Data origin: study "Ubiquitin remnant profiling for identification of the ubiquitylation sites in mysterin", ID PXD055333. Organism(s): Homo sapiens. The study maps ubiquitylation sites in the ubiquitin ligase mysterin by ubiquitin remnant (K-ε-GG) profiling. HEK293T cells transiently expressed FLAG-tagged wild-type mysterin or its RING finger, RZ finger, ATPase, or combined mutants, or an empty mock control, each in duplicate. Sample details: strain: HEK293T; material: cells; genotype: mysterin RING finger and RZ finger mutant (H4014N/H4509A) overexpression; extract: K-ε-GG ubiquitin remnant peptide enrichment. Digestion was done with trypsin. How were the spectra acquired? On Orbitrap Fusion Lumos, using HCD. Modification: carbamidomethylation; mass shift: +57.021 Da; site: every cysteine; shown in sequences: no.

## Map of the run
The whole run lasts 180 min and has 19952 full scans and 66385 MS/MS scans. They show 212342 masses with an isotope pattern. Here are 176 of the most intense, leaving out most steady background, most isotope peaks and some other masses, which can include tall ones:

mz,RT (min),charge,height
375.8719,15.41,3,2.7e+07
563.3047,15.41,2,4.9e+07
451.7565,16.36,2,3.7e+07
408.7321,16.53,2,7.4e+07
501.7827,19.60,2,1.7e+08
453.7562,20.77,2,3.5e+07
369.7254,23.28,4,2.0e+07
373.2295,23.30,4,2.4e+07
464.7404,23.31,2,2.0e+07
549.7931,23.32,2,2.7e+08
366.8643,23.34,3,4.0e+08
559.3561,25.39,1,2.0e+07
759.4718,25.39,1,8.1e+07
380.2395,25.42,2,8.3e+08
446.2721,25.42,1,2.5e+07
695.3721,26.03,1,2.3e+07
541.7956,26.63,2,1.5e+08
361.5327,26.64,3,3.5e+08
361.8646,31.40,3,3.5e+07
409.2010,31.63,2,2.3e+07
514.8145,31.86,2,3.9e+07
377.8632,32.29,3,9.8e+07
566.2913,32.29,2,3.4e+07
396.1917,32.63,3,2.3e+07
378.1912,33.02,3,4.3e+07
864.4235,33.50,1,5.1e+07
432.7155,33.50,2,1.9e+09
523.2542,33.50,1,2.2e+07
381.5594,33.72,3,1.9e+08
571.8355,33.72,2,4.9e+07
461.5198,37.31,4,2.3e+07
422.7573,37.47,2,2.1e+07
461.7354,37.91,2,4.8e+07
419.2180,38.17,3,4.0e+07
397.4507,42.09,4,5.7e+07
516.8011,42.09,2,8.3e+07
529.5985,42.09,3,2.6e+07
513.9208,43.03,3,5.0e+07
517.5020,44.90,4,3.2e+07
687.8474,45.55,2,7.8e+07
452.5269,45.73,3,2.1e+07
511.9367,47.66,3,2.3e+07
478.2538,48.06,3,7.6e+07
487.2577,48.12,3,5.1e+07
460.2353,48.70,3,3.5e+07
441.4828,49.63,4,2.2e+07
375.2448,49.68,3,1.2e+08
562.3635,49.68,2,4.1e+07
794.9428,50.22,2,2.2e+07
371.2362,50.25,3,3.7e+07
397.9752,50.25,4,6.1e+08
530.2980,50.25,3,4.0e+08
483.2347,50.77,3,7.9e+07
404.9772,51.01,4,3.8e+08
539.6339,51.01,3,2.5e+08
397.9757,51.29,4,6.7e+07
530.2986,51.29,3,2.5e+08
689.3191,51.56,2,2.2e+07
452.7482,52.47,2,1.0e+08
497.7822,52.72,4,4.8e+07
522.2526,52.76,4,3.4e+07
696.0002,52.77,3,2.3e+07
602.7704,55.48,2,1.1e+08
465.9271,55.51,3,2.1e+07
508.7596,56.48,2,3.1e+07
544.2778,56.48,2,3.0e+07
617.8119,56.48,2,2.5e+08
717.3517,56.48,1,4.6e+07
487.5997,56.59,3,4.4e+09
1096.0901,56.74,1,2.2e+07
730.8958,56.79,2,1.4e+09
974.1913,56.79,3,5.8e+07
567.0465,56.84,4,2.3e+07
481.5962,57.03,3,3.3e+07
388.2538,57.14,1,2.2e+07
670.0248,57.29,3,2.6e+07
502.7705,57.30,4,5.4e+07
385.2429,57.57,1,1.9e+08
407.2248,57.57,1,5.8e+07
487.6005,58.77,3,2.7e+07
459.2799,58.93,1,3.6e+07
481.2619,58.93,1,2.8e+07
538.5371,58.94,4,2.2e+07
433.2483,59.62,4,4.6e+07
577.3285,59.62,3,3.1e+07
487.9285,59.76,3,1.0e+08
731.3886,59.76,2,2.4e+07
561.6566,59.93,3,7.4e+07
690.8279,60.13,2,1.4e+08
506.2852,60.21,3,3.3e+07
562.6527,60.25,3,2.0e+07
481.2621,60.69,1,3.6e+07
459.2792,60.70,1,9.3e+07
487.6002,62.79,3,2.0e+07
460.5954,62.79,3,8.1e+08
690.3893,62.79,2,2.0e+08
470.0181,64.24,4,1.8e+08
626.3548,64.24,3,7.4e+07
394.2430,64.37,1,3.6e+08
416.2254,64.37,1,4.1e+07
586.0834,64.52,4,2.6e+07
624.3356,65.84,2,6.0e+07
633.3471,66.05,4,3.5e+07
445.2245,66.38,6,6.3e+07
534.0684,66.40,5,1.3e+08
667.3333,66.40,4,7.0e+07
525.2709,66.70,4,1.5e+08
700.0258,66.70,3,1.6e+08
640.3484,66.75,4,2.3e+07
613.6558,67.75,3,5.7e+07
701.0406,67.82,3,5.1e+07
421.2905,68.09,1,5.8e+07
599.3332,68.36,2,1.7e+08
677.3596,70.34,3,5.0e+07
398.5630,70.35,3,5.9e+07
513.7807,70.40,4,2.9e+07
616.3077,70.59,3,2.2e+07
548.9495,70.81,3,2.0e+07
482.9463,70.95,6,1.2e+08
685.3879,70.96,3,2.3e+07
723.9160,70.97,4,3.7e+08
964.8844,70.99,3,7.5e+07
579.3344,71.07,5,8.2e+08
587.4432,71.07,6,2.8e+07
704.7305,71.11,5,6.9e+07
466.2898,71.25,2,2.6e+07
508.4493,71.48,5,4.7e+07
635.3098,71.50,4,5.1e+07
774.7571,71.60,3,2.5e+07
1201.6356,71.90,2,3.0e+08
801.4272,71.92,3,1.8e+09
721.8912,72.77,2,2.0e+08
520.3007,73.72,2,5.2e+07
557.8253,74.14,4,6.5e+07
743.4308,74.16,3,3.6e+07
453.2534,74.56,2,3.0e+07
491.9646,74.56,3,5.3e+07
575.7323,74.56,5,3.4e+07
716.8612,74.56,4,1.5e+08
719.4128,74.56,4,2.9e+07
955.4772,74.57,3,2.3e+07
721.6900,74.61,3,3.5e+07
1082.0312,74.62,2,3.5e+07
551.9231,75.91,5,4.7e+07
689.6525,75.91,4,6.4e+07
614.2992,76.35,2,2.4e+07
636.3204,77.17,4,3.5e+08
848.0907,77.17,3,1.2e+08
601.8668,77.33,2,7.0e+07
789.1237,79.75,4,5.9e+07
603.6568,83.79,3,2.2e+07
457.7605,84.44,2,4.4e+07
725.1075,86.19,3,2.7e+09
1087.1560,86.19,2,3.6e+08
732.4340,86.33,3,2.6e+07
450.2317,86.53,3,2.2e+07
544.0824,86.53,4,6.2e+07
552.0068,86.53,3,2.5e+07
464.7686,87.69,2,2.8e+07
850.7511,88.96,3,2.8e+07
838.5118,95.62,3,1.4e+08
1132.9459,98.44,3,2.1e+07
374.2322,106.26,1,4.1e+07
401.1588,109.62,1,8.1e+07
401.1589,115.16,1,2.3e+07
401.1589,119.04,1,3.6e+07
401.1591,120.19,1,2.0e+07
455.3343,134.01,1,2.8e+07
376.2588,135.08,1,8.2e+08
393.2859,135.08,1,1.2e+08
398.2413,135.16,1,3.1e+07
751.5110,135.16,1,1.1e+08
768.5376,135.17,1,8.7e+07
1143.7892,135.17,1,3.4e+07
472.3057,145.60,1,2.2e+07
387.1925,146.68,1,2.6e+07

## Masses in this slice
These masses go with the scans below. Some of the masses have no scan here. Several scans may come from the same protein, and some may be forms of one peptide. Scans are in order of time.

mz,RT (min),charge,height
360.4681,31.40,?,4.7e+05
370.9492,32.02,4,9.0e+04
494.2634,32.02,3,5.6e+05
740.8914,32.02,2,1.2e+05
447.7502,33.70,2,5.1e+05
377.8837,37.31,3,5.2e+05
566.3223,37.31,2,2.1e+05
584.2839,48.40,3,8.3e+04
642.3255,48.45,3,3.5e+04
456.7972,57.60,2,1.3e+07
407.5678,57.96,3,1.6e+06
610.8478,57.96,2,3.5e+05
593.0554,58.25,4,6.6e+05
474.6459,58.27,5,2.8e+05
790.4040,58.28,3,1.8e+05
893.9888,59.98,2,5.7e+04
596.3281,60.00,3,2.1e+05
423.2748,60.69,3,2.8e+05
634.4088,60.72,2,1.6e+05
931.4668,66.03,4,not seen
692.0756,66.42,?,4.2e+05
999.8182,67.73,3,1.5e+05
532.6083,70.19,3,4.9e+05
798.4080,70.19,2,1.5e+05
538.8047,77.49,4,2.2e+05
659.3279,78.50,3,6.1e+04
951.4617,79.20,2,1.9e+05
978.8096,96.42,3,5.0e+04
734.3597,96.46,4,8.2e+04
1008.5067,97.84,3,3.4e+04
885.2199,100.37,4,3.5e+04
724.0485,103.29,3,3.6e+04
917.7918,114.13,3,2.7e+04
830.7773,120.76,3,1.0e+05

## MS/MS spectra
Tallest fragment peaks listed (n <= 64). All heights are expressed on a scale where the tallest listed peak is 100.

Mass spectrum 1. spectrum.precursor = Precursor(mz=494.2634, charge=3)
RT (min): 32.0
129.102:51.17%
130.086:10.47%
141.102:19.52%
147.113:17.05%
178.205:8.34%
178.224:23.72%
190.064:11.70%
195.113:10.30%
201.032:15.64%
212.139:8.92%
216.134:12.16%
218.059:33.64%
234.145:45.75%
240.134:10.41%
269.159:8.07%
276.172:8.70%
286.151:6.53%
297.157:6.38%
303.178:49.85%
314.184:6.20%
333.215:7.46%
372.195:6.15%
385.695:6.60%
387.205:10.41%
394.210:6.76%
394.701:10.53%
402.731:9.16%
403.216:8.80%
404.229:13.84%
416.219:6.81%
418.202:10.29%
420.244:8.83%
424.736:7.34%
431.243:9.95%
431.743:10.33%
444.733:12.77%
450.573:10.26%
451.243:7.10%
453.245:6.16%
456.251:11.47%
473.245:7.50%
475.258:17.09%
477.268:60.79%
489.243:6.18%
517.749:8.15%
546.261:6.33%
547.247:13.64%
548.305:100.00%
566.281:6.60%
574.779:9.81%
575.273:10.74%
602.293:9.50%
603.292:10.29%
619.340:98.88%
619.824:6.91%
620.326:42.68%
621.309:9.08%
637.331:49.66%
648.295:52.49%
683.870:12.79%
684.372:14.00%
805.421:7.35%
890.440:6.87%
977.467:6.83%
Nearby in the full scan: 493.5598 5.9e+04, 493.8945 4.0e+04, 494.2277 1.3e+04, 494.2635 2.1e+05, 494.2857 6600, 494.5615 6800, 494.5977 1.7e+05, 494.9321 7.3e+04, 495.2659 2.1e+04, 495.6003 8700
Assigned peaks:
* 147.113 = y1
* 234.145 = y2
* 333.215 = y3
* 420.244 = y4
* 477.268 = y5
* 548.305 = y6
* 619.340 = y7
* 431.243 = y8(2+)
* 276.172 = b2
* 404.229 = b3
* 129.102 = y1-H2O
* 130.086 = y1-NH3
* 216.134 = y2-H2O
* 403.216 = y4-NH3
* 387.205 = b3-NH3
* 473.245 = b4-H2O
* 602.293 = b5-H2O
* 566.281 = b10-NH3(2+)
* 431.743 = y8(2+) M+1
Peptide call: KFQSEK(gg)AAGSVSK
Probability correct: 99%
From: Mitochondrial fission 1 protein (FIS1, Q9Y3D6)

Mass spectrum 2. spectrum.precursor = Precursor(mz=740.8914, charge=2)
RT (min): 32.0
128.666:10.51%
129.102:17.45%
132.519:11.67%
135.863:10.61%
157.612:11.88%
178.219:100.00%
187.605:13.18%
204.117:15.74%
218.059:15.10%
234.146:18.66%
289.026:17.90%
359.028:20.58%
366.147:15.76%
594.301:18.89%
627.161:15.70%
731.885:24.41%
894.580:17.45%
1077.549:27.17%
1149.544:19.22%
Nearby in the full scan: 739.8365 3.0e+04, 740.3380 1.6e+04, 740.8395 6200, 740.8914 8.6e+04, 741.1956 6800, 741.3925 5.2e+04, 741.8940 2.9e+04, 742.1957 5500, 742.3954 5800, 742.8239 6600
Assigned peaks:
* 234.146 = y2
* 1077.549 = y10
* 129.102 = y1-H2O
* 594.301 = y11-H2O(2+)
* 731.885 = prec-H2O(2+)
Peptide call: KFQSEK(gg)AAGSVSK
Probability correct: 55%
Other possibilities: something else (prob. 45%)
From: Mitochondrial fission 1 protein (FIS1, Q9Y3D6), if the peptide is right

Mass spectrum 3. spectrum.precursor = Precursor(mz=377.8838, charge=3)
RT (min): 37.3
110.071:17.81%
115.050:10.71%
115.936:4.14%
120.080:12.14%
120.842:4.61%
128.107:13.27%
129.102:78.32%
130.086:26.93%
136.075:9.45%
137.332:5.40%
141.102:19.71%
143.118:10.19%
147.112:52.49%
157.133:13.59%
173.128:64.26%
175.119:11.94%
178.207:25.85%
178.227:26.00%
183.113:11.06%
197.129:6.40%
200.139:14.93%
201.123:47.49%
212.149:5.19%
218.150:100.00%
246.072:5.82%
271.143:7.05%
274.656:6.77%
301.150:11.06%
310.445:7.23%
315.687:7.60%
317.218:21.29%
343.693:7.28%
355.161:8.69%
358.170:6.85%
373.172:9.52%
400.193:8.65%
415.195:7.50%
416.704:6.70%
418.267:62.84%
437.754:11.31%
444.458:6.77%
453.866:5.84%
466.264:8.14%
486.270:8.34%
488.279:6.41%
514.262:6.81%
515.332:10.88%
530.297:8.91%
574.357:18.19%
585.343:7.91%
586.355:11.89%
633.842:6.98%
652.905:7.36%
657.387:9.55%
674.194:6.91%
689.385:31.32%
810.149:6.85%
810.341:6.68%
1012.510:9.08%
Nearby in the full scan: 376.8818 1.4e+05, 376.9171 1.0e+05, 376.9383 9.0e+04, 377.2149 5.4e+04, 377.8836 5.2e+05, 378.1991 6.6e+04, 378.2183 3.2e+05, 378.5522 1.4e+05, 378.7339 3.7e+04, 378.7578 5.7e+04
Assigned peaks:
* 147.112 = y1
* 218.150 = y2
* 317.218 = y3
* 418.267 = y4
* 574.357 = y6
* 689.385 = y7
* 466.264 = y8(2+)
* 201.123 = b2
* 129.102 = y1-H2O
* 130.086 = y1-NH3
* 200.139 = y2-H2O
* 183.113 = b2-H2O
* 173.128 = a2
* 358.170 = int. K(gg)D
* 373.172 = int. DGVT
* 415.195 = int. K(gg)DG
* 514.262 = int. K(gg)DGV
Peptide call: VTK(gg)DGVTVAK
Probability correct: 99%
From: 60 kDa heat shock protein, mitochondrial (HSPD1, P10809)

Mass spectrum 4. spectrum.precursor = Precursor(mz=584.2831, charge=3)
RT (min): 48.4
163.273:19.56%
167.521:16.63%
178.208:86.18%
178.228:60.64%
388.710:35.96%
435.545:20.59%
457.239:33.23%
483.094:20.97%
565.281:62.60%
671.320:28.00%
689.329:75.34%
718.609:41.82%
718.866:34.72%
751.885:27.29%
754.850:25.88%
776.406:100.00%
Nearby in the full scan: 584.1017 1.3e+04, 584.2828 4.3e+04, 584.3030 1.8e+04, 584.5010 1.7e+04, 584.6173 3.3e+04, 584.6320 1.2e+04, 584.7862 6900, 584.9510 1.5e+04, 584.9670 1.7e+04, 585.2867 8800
Assigned peaks:
* 776.406 = y6
* 388.710 = y6(2+)
* 457.239 = y7(2+)
* 565.281 = y9(2+)
* 689.329 = y11(2+)
* 754.850 = y12(2+)
Peptide call: K(gg)MTFSEHPYNNLR
Probability correct: 90%
From: Cyclin-dependent kinase 11A (CDK11A, Q9UQ88) (or a close relative)

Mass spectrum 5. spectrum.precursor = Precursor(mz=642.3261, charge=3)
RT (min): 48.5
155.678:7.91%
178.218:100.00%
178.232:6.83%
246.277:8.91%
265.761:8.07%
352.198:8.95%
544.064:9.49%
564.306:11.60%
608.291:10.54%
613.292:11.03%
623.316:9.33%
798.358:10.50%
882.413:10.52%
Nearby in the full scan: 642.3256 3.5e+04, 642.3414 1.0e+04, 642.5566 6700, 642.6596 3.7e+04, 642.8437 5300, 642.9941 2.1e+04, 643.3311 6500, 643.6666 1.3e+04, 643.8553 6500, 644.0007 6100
Assigned peaks:
* 564.306 = y9(2+)
* 352.198 = b3
* 798.358 = b7
Peptide call: THLTEDTPK(gg)VNADIEK
Probability correct: 55%
Other possibilities: something else (prob. 45%)
From: Sterol-4-alpha-carboxylate 3-dehydrogenase, decarboxylating (NSDHL, Q15738), if the peptide is right

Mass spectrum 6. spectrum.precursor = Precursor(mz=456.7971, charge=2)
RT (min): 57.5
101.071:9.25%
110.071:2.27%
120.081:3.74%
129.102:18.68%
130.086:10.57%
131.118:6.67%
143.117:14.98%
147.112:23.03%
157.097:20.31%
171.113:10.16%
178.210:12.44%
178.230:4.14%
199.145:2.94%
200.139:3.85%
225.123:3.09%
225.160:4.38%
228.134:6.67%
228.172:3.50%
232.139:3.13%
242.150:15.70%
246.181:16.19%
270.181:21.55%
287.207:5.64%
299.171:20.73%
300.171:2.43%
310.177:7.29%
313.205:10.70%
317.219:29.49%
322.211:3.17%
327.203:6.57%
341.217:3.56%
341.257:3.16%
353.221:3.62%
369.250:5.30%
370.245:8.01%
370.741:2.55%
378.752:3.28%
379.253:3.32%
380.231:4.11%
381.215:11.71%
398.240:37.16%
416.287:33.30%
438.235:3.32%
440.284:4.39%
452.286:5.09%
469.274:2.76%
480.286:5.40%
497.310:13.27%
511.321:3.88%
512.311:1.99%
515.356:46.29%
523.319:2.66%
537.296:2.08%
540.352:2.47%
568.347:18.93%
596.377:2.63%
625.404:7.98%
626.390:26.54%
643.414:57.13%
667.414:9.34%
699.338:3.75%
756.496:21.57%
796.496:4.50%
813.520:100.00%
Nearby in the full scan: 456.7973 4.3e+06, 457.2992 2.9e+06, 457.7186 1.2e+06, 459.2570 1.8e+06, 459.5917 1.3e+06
Assigned peaks:
* 147.112 = y1
* 246.181 = y2
* 317.219 = y3
* 416.287 = y4
* 515.356 = y5
* 643.414 = y6
* 322.211 = y6(2+)
* 756.496 = y7
* 378.752 = y7(2+)
* 813.520 = y8
* 157.097 = b2
* 270.181 = b3
* 398.240 = b4
* 497.310 = b5
* 596.377 = b6
* 667.414 = b7
* 130.086 = y1-NH3
* 228.172 = y2-H2O
* 626.390 = y6-NH3
* 796.496 = y8-NH3
* 380.231 = b4-H2O
* 381.215 = b4-NH3
* 480.286 = b5-NH3
* 129.102 = a2
* 370.245 = a4
* 143.117 = int. GL-CO
* 171.113 = int. GL
* 199.145 = int. VV
* 200.139 = int. QV-CO
* 228.134 = int. QV
* 242.150 = int. LQ
* 299.171 = int. GLQ
* 327.203 = int. QVV
* 341.217 = int. LQV
* 369.250 = int. VVAV
* 440.284 = int. LQVV
* 101.071 = immonium Q
Peptide call: VGLQVVAVK
Probability correct: 99%
From: 60 kDa heat shock protein, mitochondrial (HSPD1, P10809)

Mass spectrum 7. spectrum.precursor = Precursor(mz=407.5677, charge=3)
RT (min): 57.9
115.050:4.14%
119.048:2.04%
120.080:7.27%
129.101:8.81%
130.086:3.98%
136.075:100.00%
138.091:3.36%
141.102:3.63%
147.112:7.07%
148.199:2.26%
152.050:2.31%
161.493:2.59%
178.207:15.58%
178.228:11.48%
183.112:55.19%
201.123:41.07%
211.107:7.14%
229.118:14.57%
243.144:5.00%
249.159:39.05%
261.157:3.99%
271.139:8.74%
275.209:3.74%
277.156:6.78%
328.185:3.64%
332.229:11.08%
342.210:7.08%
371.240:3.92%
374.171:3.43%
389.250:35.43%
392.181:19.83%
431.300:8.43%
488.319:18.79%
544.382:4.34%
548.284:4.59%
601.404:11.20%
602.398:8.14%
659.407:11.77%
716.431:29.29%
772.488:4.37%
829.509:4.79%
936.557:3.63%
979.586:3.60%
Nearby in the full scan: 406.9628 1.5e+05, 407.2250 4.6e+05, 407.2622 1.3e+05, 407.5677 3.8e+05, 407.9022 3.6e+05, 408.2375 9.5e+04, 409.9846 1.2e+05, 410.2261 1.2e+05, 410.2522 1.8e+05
Assigned peaks:
* 147.112 = y1
* 389.250 = y2
* 488.319 = y3
* 601.404 = y4
* 716.431 = y5
* 829.509 = y6
* 229.118 = b2
* 392.181 = b3
* 129.101 = y1-H2O
* 130.086 = y1-NH3
* 371.240 = y2-H2O
* 211.107 = b2-H2O
* 374.171 = b3-H2O
* 201.123 = a2
* 249.159 = int. YL-CO
* 277.156 = int. YL
* 328.185 = int. DLV
* 342.210 = int. VK(gg)
* 136.075 = immonium Y
Peptide call: EVYLDLVK(gg)K
Probability correct: 99%
From: TOM1-like protein 1 (TOM1L1, O75674)

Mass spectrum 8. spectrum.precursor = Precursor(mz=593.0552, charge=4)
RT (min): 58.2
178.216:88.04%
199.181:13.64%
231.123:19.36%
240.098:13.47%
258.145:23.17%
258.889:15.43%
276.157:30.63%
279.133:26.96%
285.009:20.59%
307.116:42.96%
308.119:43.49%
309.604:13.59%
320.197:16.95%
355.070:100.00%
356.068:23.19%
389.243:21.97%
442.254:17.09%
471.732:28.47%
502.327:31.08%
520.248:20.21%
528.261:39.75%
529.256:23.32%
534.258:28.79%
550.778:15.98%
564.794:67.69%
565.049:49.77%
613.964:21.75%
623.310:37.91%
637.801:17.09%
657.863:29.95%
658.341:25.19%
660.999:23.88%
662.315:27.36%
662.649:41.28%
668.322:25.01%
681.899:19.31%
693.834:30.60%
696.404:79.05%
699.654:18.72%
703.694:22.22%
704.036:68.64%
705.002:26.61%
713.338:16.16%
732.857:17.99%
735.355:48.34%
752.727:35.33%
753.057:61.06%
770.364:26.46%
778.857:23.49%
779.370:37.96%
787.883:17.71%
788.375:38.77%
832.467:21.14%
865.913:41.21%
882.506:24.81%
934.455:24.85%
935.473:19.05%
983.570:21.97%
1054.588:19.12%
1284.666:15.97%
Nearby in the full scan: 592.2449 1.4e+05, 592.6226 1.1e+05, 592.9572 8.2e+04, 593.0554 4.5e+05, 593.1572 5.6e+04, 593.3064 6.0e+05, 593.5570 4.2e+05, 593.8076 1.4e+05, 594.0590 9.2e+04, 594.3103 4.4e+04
Assigned peaks:
* 276.157 = y2
* 389.243 = y3
* 502.327 = y4
* 320.197 = y5(2+)
* 696.404 = y6
* 882.506 = y8
* 983.570 = y9
* 1054.588 = y10
* 657.863 = y12(2+)
* 703.694 = y18(3+)
* 752.727 = y19(3+)
* 564.794 = y19(4+)
* 528.261 = b8(2+)
* 693.834 = b11(2+)
* 787.883 = b13(2+)
* 865.913 = b15(2+)
* 934.455 = b16(2+)
* 623.310 = b16(3+)
* 660.999 = b17(3+)
* 258.145 = y2-H2O
* 735.355 = b12-H2O(2+)
* 778.857 = b13-H2O(2+)
* 779.370 = b13-NH3(2+)
* 565.049 = y19(4+) M+1
* 753.057 = y19(3+) M+1
Peptide call: (ac)-AFGK(gg)SHRDPYATSVGHLIEK
Probability correct: 99%
From: TOM1-like protein 1 (TOM1L1, O75674)

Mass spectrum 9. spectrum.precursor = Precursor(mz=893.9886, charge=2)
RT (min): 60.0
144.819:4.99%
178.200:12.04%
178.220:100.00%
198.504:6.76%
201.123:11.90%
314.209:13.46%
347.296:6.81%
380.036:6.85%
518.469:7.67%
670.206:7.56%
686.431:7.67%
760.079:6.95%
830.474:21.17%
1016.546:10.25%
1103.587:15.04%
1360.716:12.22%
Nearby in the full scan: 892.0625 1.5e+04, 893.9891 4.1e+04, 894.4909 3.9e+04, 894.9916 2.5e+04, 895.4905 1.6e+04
Assigned peaks:
* 830.474 = y7
* 1016.546 = y8
* 1103.587 = y9
* 201.123 = b2
* 314.209 = b3
Peptide call: TVIIEQSWGSPK(gg)VTK
Probability correct: 85%
Other possibilities: something else (prob. 15%)
From: 60 kDa heat shock protein, mitochondrial (HSPD1, P10809)

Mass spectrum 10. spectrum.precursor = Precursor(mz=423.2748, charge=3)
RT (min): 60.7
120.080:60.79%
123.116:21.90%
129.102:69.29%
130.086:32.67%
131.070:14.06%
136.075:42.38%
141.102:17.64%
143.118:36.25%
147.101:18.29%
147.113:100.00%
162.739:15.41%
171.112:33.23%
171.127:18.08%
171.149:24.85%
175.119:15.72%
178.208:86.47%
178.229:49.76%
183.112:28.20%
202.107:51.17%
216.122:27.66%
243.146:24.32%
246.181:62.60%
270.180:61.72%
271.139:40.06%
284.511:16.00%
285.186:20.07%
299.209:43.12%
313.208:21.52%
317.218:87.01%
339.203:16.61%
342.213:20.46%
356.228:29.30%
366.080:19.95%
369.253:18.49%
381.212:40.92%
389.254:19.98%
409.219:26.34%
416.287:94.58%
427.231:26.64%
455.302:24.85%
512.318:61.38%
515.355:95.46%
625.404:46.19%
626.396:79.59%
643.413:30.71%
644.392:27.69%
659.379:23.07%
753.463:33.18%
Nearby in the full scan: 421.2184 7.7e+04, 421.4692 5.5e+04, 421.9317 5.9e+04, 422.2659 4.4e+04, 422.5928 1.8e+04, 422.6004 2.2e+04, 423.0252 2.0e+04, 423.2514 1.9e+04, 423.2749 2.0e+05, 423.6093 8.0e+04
Relative to scan 6, this peptide measures about 355.22 Da heavier. Shared peaks include that scan's y1, y2, y3, y4, y5 and y6. Moved by the same mass: scan 6's b2 to 512.318 (b4 here), b3 to 625.404 (b5 here), b4 to 753.463 (b6 here).
Assigned peaks:
* 147.113 = y1
* 246.181 = y2
* 317.218 = y3
* 416.287 = y4
* 515.355 = y5
* 643.413 = y6
* 356.228 = b2
* 455.302 = b3
* 512.318 = b4
* 625.404 = b5
* 313.208 = b5(2+)
* 753.463 = b6
* 129.102 = y1-H2O
* 130.086 = y1-NH3
* 299.209 = y3-H2O
* 339.203 = b2-NH3
* 143.118 = int. GL-CO
* 171.112 = int. GL
* 270.180 = int. VGL
* 342.213 = int. K(gg)V
Peptide call: LK(gg)VGLQVVAVK
Probability correct: 99%
From: 60 kDa heat shock protein, mitochondrial (HSPD1, P10809)

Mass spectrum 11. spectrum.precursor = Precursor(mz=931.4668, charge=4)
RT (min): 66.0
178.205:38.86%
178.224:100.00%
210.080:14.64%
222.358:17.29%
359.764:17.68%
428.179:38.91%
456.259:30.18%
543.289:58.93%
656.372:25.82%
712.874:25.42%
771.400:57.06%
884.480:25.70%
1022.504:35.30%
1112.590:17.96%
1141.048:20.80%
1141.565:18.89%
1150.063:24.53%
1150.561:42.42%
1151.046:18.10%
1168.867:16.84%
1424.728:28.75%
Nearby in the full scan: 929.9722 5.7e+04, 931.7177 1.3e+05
Assigned peaks:
* 456.259 = y4
* 543.289 = y5
* 656.372 = y6
* 771.400 = y7
* 884.480 = y8
* 1112.590 = y10
* 1424.728 = y13
* 712.874 = y13(2+)
* 1022.504 = b17(2+)
* 1150.063 = b20(2+)
* 1141.048 = b20-H2O(2+)
* 428.179 = int. PSQD
* 1150.561 = b20(2+) M+1
Peptide call: ILEQNK(gg)NQKEATNTTSEPSAPSQDLLDLSPSPR
Probability correct: 50%
Other possibilities: ILEQNKNQK(gg)EATNTTSEPSAPSQDLLDLSPSPR (prob. 40%)
These differ only in where the modification sits.
From: TOM1-like protein 1 (TOM1L1, O75674)

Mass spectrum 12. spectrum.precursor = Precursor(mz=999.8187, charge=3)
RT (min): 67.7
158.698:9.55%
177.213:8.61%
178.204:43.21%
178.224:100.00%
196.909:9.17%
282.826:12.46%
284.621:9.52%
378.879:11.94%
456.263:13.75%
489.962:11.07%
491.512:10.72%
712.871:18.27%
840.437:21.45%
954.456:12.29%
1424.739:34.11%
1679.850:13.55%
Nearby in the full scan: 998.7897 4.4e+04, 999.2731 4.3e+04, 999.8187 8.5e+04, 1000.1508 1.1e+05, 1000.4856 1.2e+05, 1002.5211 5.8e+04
Assigned peaks:
* 456.263 = y4
* 1424.739 = y13
* 712.871 = y13(2+)
* 1679.850 = y16
* 840.437 = y16(2+)
Peptide call: NQK(gg)EATNTTSEPSAPSQDLLDLSPSPR
Probability correct: 60%
Other possibilities: something else (prob. 40%)
From: TOM1-like protein 1 (TOM1L1, O75674), if the peptide is right

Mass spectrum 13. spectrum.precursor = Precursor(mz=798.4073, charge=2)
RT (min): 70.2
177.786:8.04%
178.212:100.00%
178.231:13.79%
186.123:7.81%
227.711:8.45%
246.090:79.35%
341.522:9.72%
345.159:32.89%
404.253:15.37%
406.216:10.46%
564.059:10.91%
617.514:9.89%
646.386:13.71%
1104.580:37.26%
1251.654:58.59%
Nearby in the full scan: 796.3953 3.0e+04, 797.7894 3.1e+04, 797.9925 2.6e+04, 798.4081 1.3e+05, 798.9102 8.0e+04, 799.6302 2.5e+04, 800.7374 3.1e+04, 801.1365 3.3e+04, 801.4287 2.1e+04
Assigned peaks:
* 404.253 = y4
* 646.386 = y5
* 1104.580 = y9
* 1251.654 = y10
* 246.090 = b2
* 345.159 = b3
Peptide call: MNVFDTELK(gg)GLSK
Probability correct: 90%
From: Sarcoplasmic/endoplasmic reticulum calcium ATPase 2 (ATP2A2, P16615)

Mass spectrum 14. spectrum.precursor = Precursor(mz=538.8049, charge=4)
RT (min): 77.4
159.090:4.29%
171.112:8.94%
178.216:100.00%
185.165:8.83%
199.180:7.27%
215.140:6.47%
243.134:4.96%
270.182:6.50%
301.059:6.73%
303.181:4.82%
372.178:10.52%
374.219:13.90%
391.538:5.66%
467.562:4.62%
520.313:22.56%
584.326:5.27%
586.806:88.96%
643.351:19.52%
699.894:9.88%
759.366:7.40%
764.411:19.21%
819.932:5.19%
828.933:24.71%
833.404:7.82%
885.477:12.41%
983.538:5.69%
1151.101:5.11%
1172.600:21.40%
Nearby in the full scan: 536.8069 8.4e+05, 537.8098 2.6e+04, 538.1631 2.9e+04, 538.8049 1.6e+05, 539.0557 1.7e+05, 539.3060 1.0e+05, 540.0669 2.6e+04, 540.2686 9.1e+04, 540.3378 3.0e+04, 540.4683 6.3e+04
Assigned peaks:
* 303.181 = y2
* 833.404 = y7
* 1172.600 = y9
* 586.806 = y9(2+)
* 391.538 = y9(3+)
* 643.351 = y10(2+)
* 699.894 = y11(2+)
* 764.411 = y12(2+)
* 828.933 = y13(2+)
* 885.477 = y14(2+)
* 171.112 = b2
* 270.182 = b3
* 759.366 = y6-NH3
* 819.932 = y13-H2O(2+)
* 215.140 = int. LE-CO
* 243.134 = int. LE
* 372.178 = int. LEE
Peptide call: GIVLLEELLPK(gg)GSKEEQR
Probability correct: 85%
Other possibilities: GIVLLEELLPKGSK(gg)EEQR (prob. 15%)
These differ only in where the modification sits.
From: Mitochondrial fission 1 protein (FIS1, Q9Y3D6)

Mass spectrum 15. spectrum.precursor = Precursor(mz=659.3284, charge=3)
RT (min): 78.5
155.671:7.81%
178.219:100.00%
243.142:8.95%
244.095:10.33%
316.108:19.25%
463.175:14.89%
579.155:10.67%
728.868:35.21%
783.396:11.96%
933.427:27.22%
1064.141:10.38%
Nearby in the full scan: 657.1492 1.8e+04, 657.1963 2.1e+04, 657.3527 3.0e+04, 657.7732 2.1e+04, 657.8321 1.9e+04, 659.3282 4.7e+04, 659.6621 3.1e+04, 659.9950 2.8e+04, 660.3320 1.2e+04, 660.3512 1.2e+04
Assigned peaks:
* 316.108 = y2
* 463.175 = y3
* 933.427 = y8
* 728.868 = y12(2+)
* 244.095 = b2
* 783.396 = b7-H2O
Peptide call: QDLYPALK(gg)GVNTVFHC
Probability correct: 90%
From: Sterol-4-alpha-carboxylate 3-dehydrogenase, decarboxylating (NSDHL, Q15738)

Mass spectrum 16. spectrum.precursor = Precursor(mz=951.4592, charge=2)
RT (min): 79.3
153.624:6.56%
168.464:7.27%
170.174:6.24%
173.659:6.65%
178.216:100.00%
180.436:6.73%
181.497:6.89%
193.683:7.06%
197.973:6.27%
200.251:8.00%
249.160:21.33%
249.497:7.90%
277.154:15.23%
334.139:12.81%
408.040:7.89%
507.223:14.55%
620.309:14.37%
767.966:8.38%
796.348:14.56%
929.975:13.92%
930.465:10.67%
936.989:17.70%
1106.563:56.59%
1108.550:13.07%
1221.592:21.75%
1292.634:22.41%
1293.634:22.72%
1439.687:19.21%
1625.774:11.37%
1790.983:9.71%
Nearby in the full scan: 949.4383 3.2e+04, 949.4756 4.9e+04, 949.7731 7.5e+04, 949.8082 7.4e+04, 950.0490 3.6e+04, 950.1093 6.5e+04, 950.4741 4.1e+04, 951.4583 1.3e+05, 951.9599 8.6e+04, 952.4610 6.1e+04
Assigned peaks:
* 507.223 = y4
* 620.309 = y5
* 1106.563 = y8
* 1221.592 = y9
* 1292.634 = y10
* 1439.687 = y11
* 1625.774 = y13
* 277.154 = b2
* 796.348 = b7
* 249.160 = a2
* 334.139 = int. GEF
* 1293.634 = y10 M+1
Peptide call: LYGEFADPFK(gg)LAECK
Probability correct: 99%
From: Nuclear pore complex protein Nup155 (NUP155, O75694)

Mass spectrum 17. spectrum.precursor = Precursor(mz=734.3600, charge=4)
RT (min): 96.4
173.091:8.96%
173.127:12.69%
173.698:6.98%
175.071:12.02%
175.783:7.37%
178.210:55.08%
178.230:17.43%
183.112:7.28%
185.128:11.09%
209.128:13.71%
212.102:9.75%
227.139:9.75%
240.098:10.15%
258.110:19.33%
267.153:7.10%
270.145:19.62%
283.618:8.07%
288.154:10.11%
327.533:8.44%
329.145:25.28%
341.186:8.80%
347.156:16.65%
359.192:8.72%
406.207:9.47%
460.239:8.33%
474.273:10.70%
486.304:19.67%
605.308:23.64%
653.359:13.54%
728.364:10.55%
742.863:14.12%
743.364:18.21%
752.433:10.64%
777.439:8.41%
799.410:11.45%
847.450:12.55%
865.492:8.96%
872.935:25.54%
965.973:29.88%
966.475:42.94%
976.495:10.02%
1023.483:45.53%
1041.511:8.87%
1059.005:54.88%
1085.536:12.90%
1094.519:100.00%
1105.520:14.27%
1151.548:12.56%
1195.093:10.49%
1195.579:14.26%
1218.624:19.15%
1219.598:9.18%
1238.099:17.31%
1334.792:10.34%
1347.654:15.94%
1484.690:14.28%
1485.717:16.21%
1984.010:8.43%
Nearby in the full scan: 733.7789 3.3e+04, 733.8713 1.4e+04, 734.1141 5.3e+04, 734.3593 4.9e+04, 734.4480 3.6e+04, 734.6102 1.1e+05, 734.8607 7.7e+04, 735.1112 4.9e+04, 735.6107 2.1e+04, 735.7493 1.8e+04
Assigned peaks:
* 474.273 = y4
* 605.308 = y5
* 847.450 = y6
* 976.495 = y7
* 1105.520 = y8
* 1218.624 = y9
* 1347.654 = y10
* 742.863 = y11(2+)
* 799.410 = y12(2+)
* 872.935 = y13(2+)
* 965.973 = y15(2+)
* 1023.483 = y16(2+)
* 1059.005 = y17(2+)
* 1094.519 = y18(2+)
* 1238.099 = y21(2+)
* 175.071 = b2
* 347.156 = b4
* 460.239 = b5
* 258.110 = b3-H2O
* 329.145 = b4-H2O
* 173.091 = int. TA
* 185.128 = int. AI
* 270.145 = int. ISS-H2O
* 288.154 = int. ISS
* 359.192 = int. AISS
* 743.364 = y11(2+) M+1
* 966.475 = y15(2+) M+1
Peptide call: SSTAISSIAADGEFLHELEEK(gg)MEVAR
Probability correct: 99%
From: Nuclear pore complex protein Nup155 (NUP155, O75694)

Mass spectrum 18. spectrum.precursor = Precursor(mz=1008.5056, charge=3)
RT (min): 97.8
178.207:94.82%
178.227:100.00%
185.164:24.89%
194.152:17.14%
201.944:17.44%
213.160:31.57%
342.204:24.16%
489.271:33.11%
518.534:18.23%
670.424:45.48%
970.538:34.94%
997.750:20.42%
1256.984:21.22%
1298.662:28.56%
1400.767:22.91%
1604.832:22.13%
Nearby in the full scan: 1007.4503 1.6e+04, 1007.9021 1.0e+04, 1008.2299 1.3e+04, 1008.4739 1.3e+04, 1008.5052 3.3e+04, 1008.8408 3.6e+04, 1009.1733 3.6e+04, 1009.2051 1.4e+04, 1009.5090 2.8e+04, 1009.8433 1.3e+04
Assigned peaks:
* 670.424 = y5
* 970.538 = y8
* 1298.662 = y12
* 213.160 = b2
* 342.204 = b3
* 489.271 = b4
* 185.164 = a2
Peptide call: IVEFLQSFDEITAMTGDGVNDAPALK(gg)K
Probability correct: 60%
Other possibilities: something else (prob. 40%)
From: Sarcoplasmic/endoplasmic reticulum calcium ATPase 2 (ATP2A2, P16615), if the peptide is right

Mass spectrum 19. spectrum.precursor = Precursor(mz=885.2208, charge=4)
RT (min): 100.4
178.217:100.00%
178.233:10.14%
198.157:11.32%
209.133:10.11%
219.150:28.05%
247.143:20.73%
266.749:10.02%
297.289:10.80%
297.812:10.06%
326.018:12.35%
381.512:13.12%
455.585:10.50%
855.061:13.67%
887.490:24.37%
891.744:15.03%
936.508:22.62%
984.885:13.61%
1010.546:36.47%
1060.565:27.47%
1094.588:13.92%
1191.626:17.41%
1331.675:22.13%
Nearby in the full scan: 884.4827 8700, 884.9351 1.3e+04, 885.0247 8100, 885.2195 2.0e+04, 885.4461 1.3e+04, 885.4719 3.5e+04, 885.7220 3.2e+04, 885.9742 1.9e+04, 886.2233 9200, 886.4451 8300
Assigned peaks:
* 887.490 = y8
* 936.508 = y17(2+)
* 1060.565 = y19(2+)
* 1191.626 = y21(2+)
* 247.143 = b2
* 219.150 = a2
Peptide call: FVIGNGK(gg)NLVDFTFVENVVHGHILAAEQLSR
Probability correct: 60%
Other possibilities: something else (prob. 40%)
From: Sterol-4-alpha-carboxylate 3-dehydrogenase, decarboxylating (NSDHL, Q15738), if the peptide is right

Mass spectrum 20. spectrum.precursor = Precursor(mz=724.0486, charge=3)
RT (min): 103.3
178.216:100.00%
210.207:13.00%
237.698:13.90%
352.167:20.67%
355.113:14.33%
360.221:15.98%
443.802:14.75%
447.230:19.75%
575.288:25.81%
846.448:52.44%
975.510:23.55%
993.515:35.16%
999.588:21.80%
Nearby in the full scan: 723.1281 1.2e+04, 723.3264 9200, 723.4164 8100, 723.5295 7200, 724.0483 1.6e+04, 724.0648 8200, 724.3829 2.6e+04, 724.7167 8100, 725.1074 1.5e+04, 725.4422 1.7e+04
Assigned peaks:
* 447.230 = y4
* 575.288 = y5
* 846.448 = y8
* 352.167 = b3
* 993.515 = b10
* 975.510 = b10-H2O
Peptide call: FGFIVIDGSGALFGTLQGNTR
Probability correct: 90%
From: Eukaryotic peptide chain release factor subunit 1 (ETF1, P62495)

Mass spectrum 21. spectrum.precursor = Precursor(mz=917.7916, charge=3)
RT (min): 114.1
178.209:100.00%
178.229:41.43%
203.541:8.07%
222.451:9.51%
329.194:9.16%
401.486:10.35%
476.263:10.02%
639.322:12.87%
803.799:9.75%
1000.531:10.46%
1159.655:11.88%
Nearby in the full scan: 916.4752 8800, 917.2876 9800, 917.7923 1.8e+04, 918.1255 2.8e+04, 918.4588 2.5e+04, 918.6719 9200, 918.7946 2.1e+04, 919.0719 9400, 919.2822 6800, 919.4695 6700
Assigned peaks:
* 329.194 = y3
* 476.263 = y4
* 639.322 = y5
* 1000.531 = y8
Peptide call: FGALLSDQGFDLMNK(gg)FLTYFPGR
Probability correct: 60%
Other possibilities: something else (prob. 40%)
From: Cyclin-dependent kinase 11A (CDK11A, Q9UQ88) (or a close relative), if the peptide is right

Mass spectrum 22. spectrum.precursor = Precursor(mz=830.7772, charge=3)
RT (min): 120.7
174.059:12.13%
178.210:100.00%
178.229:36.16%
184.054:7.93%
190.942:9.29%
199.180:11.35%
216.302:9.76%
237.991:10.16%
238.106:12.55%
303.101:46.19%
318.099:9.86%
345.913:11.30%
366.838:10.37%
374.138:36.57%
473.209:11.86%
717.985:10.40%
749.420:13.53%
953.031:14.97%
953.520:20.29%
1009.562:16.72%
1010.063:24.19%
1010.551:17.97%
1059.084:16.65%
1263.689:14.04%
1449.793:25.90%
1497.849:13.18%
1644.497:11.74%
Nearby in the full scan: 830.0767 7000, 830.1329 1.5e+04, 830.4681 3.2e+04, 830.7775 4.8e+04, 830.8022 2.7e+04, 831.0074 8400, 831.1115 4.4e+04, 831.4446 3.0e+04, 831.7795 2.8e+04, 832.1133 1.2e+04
Assigned peaks:
* 1263.689 = y9
* 1449.793 = y11
* 953.031 = y15(2+)
* 1009.562 = y16(2+)
* 1059.084 = y17(2+)
* 174.059 = b1
* 303.101 = b2
* 374.138 = b3
* 473.209 = b4
* 1010.063 = y16(2+) M+1
Peptide call: (ac)-MEAVLNELVSVEDLLKFEK(gg)K
Probability correct: 55%
Other possibilities: (ac)-MEAVLNELVSVEDLLK(gg)FEKK (prob. 30%); something else (prob. 15%)
These differ only in where the modification sits.
From: Mitochondrial fission 1 protein (FIS1, Q9Y3D6)

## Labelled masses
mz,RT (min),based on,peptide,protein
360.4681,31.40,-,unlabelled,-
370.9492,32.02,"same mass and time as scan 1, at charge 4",KFQSEK(gg)AAGSVSK,FIS1
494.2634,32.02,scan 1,KFQSEK(gg)AAGSVSK,FIS1
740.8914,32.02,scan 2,KFQSEK(gg)AAGSVSK (uncertain),"FIS1, if the peptide is right"
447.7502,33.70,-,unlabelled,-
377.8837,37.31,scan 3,VTK(gg)DGVTVAK,HSPD1
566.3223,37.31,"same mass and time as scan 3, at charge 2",VTK(gg)DGVTVAK,HSPD1
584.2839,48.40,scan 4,K(gg)MTFSEHPYNNLR,CDK11A (or a close relative)
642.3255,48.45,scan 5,THLTEDTPK(gg)VNADIEK (uncertain),"NSDHL, if the peptide is right"
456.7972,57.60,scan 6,VGLQVVAVK,HSPD1
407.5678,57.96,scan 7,EVYLDLVK(gg)K,TOM1L1
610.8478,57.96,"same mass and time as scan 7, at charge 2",EVYLDLVK(gg)K,TOM1L1
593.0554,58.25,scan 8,(ac)-AFGK(gg)SHRDPYATSVGHLIEK,TOM1L1
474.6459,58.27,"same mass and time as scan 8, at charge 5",(ac)-AFGK(gg)SHRDPYATSVGHLIEK,TOM1L1
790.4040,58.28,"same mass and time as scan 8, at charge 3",(ac)-AFGK(gg)SHRDPYATSVGHLIEK,TOM1L1
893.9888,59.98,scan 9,TVIIEQSWGSPK(gg)VTK,HSPD1
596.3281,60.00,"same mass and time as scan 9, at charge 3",TVIIEQSWGSPK(gg)VTK,HSPD1
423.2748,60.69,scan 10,LK(gg)VGLQVVAVK,HSPD1
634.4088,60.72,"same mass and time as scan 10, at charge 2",LK(gg)VGLQVVAVK,HSPD1
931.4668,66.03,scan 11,ILEQNK(gg)NQKEATNTTSEPSAPSQDLLDLSPSPR (site uncertain),TOM1L1
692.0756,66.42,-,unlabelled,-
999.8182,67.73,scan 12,NQK(gg)EATNTTSEPSAPSQDLLDLSPSPR (uncertain),"TOM1L1, if the peptide is right"
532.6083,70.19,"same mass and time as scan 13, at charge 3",MNVFDTELK(gg)GLSK,ATP2A2
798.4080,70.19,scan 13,MNVFDTELK(gg)GLSK,ATP2A2
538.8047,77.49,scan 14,GIVLLEELLPK(gg)GSKEEQR (site uncertain),FIS1
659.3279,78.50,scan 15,QDLYPALK(gg)GVNTVFHC,NSDHL
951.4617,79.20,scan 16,LYGEFADPFK(gg)LAECK,NUP155
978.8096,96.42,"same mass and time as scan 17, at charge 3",SSTAISSIAADGEFLHELEEK(gg)MEVAR,NUP155
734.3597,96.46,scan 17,SSTAISSIAADGEFLHELEEK(gg)MEVAR,NUP155
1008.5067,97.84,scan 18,IVEFLQSFDEITAMTGDGVNDAPALK(gg)K (uncertain),"ATP2A2, if the peptide is right"
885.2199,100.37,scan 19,FVIGNGK(gg)NLVDFTFVENVVHGHILAAEQLSR (uncertain),"NSDHL, if the peptide is right"
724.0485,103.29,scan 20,FGFIVIDGSGALFGTLQGNTR,ETF1
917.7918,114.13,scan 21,FGALLSDQGFDLMNK(gg)FLTYFPGR (uncertain),"CDK11A (or a close relative), if the peptide is right"
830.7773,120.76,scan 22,(ac)-MEAVLNELVSVEDLLKFEK(gg)K (site uncertain),FIS1

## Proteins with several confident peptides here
- Scans 1, 14 and 22: 3 peptides of Mitochondrial fission 1 protein (FIS1, Q9Y3D6). These scans cover residues 1-32 and 54-71 of its 152 residues. Scan 2 may belong here too.
- Scans 3, 6, 9 and 10: 4 peptides of 60 kDa heat shock protein, mitochondrial (HSPD1, P10809). These scans cover residues 61-82 and 291-301 of its 573 residues.
- Scans 7, 8 and 11: 3 peptides of TOM1-like protein 1 (TOM1L1, O75674). These scans cover residues 2-21, 141-149 and 293-325 of its 476 residues. Scan 12 may belong here too.
- Scans 16 and 17: 2 peptides of Nuclear pore complex protein Nup155 (NUP155, O75694). These scans cover residues 1127-1152 and 1188-1202 of its 1391 residues.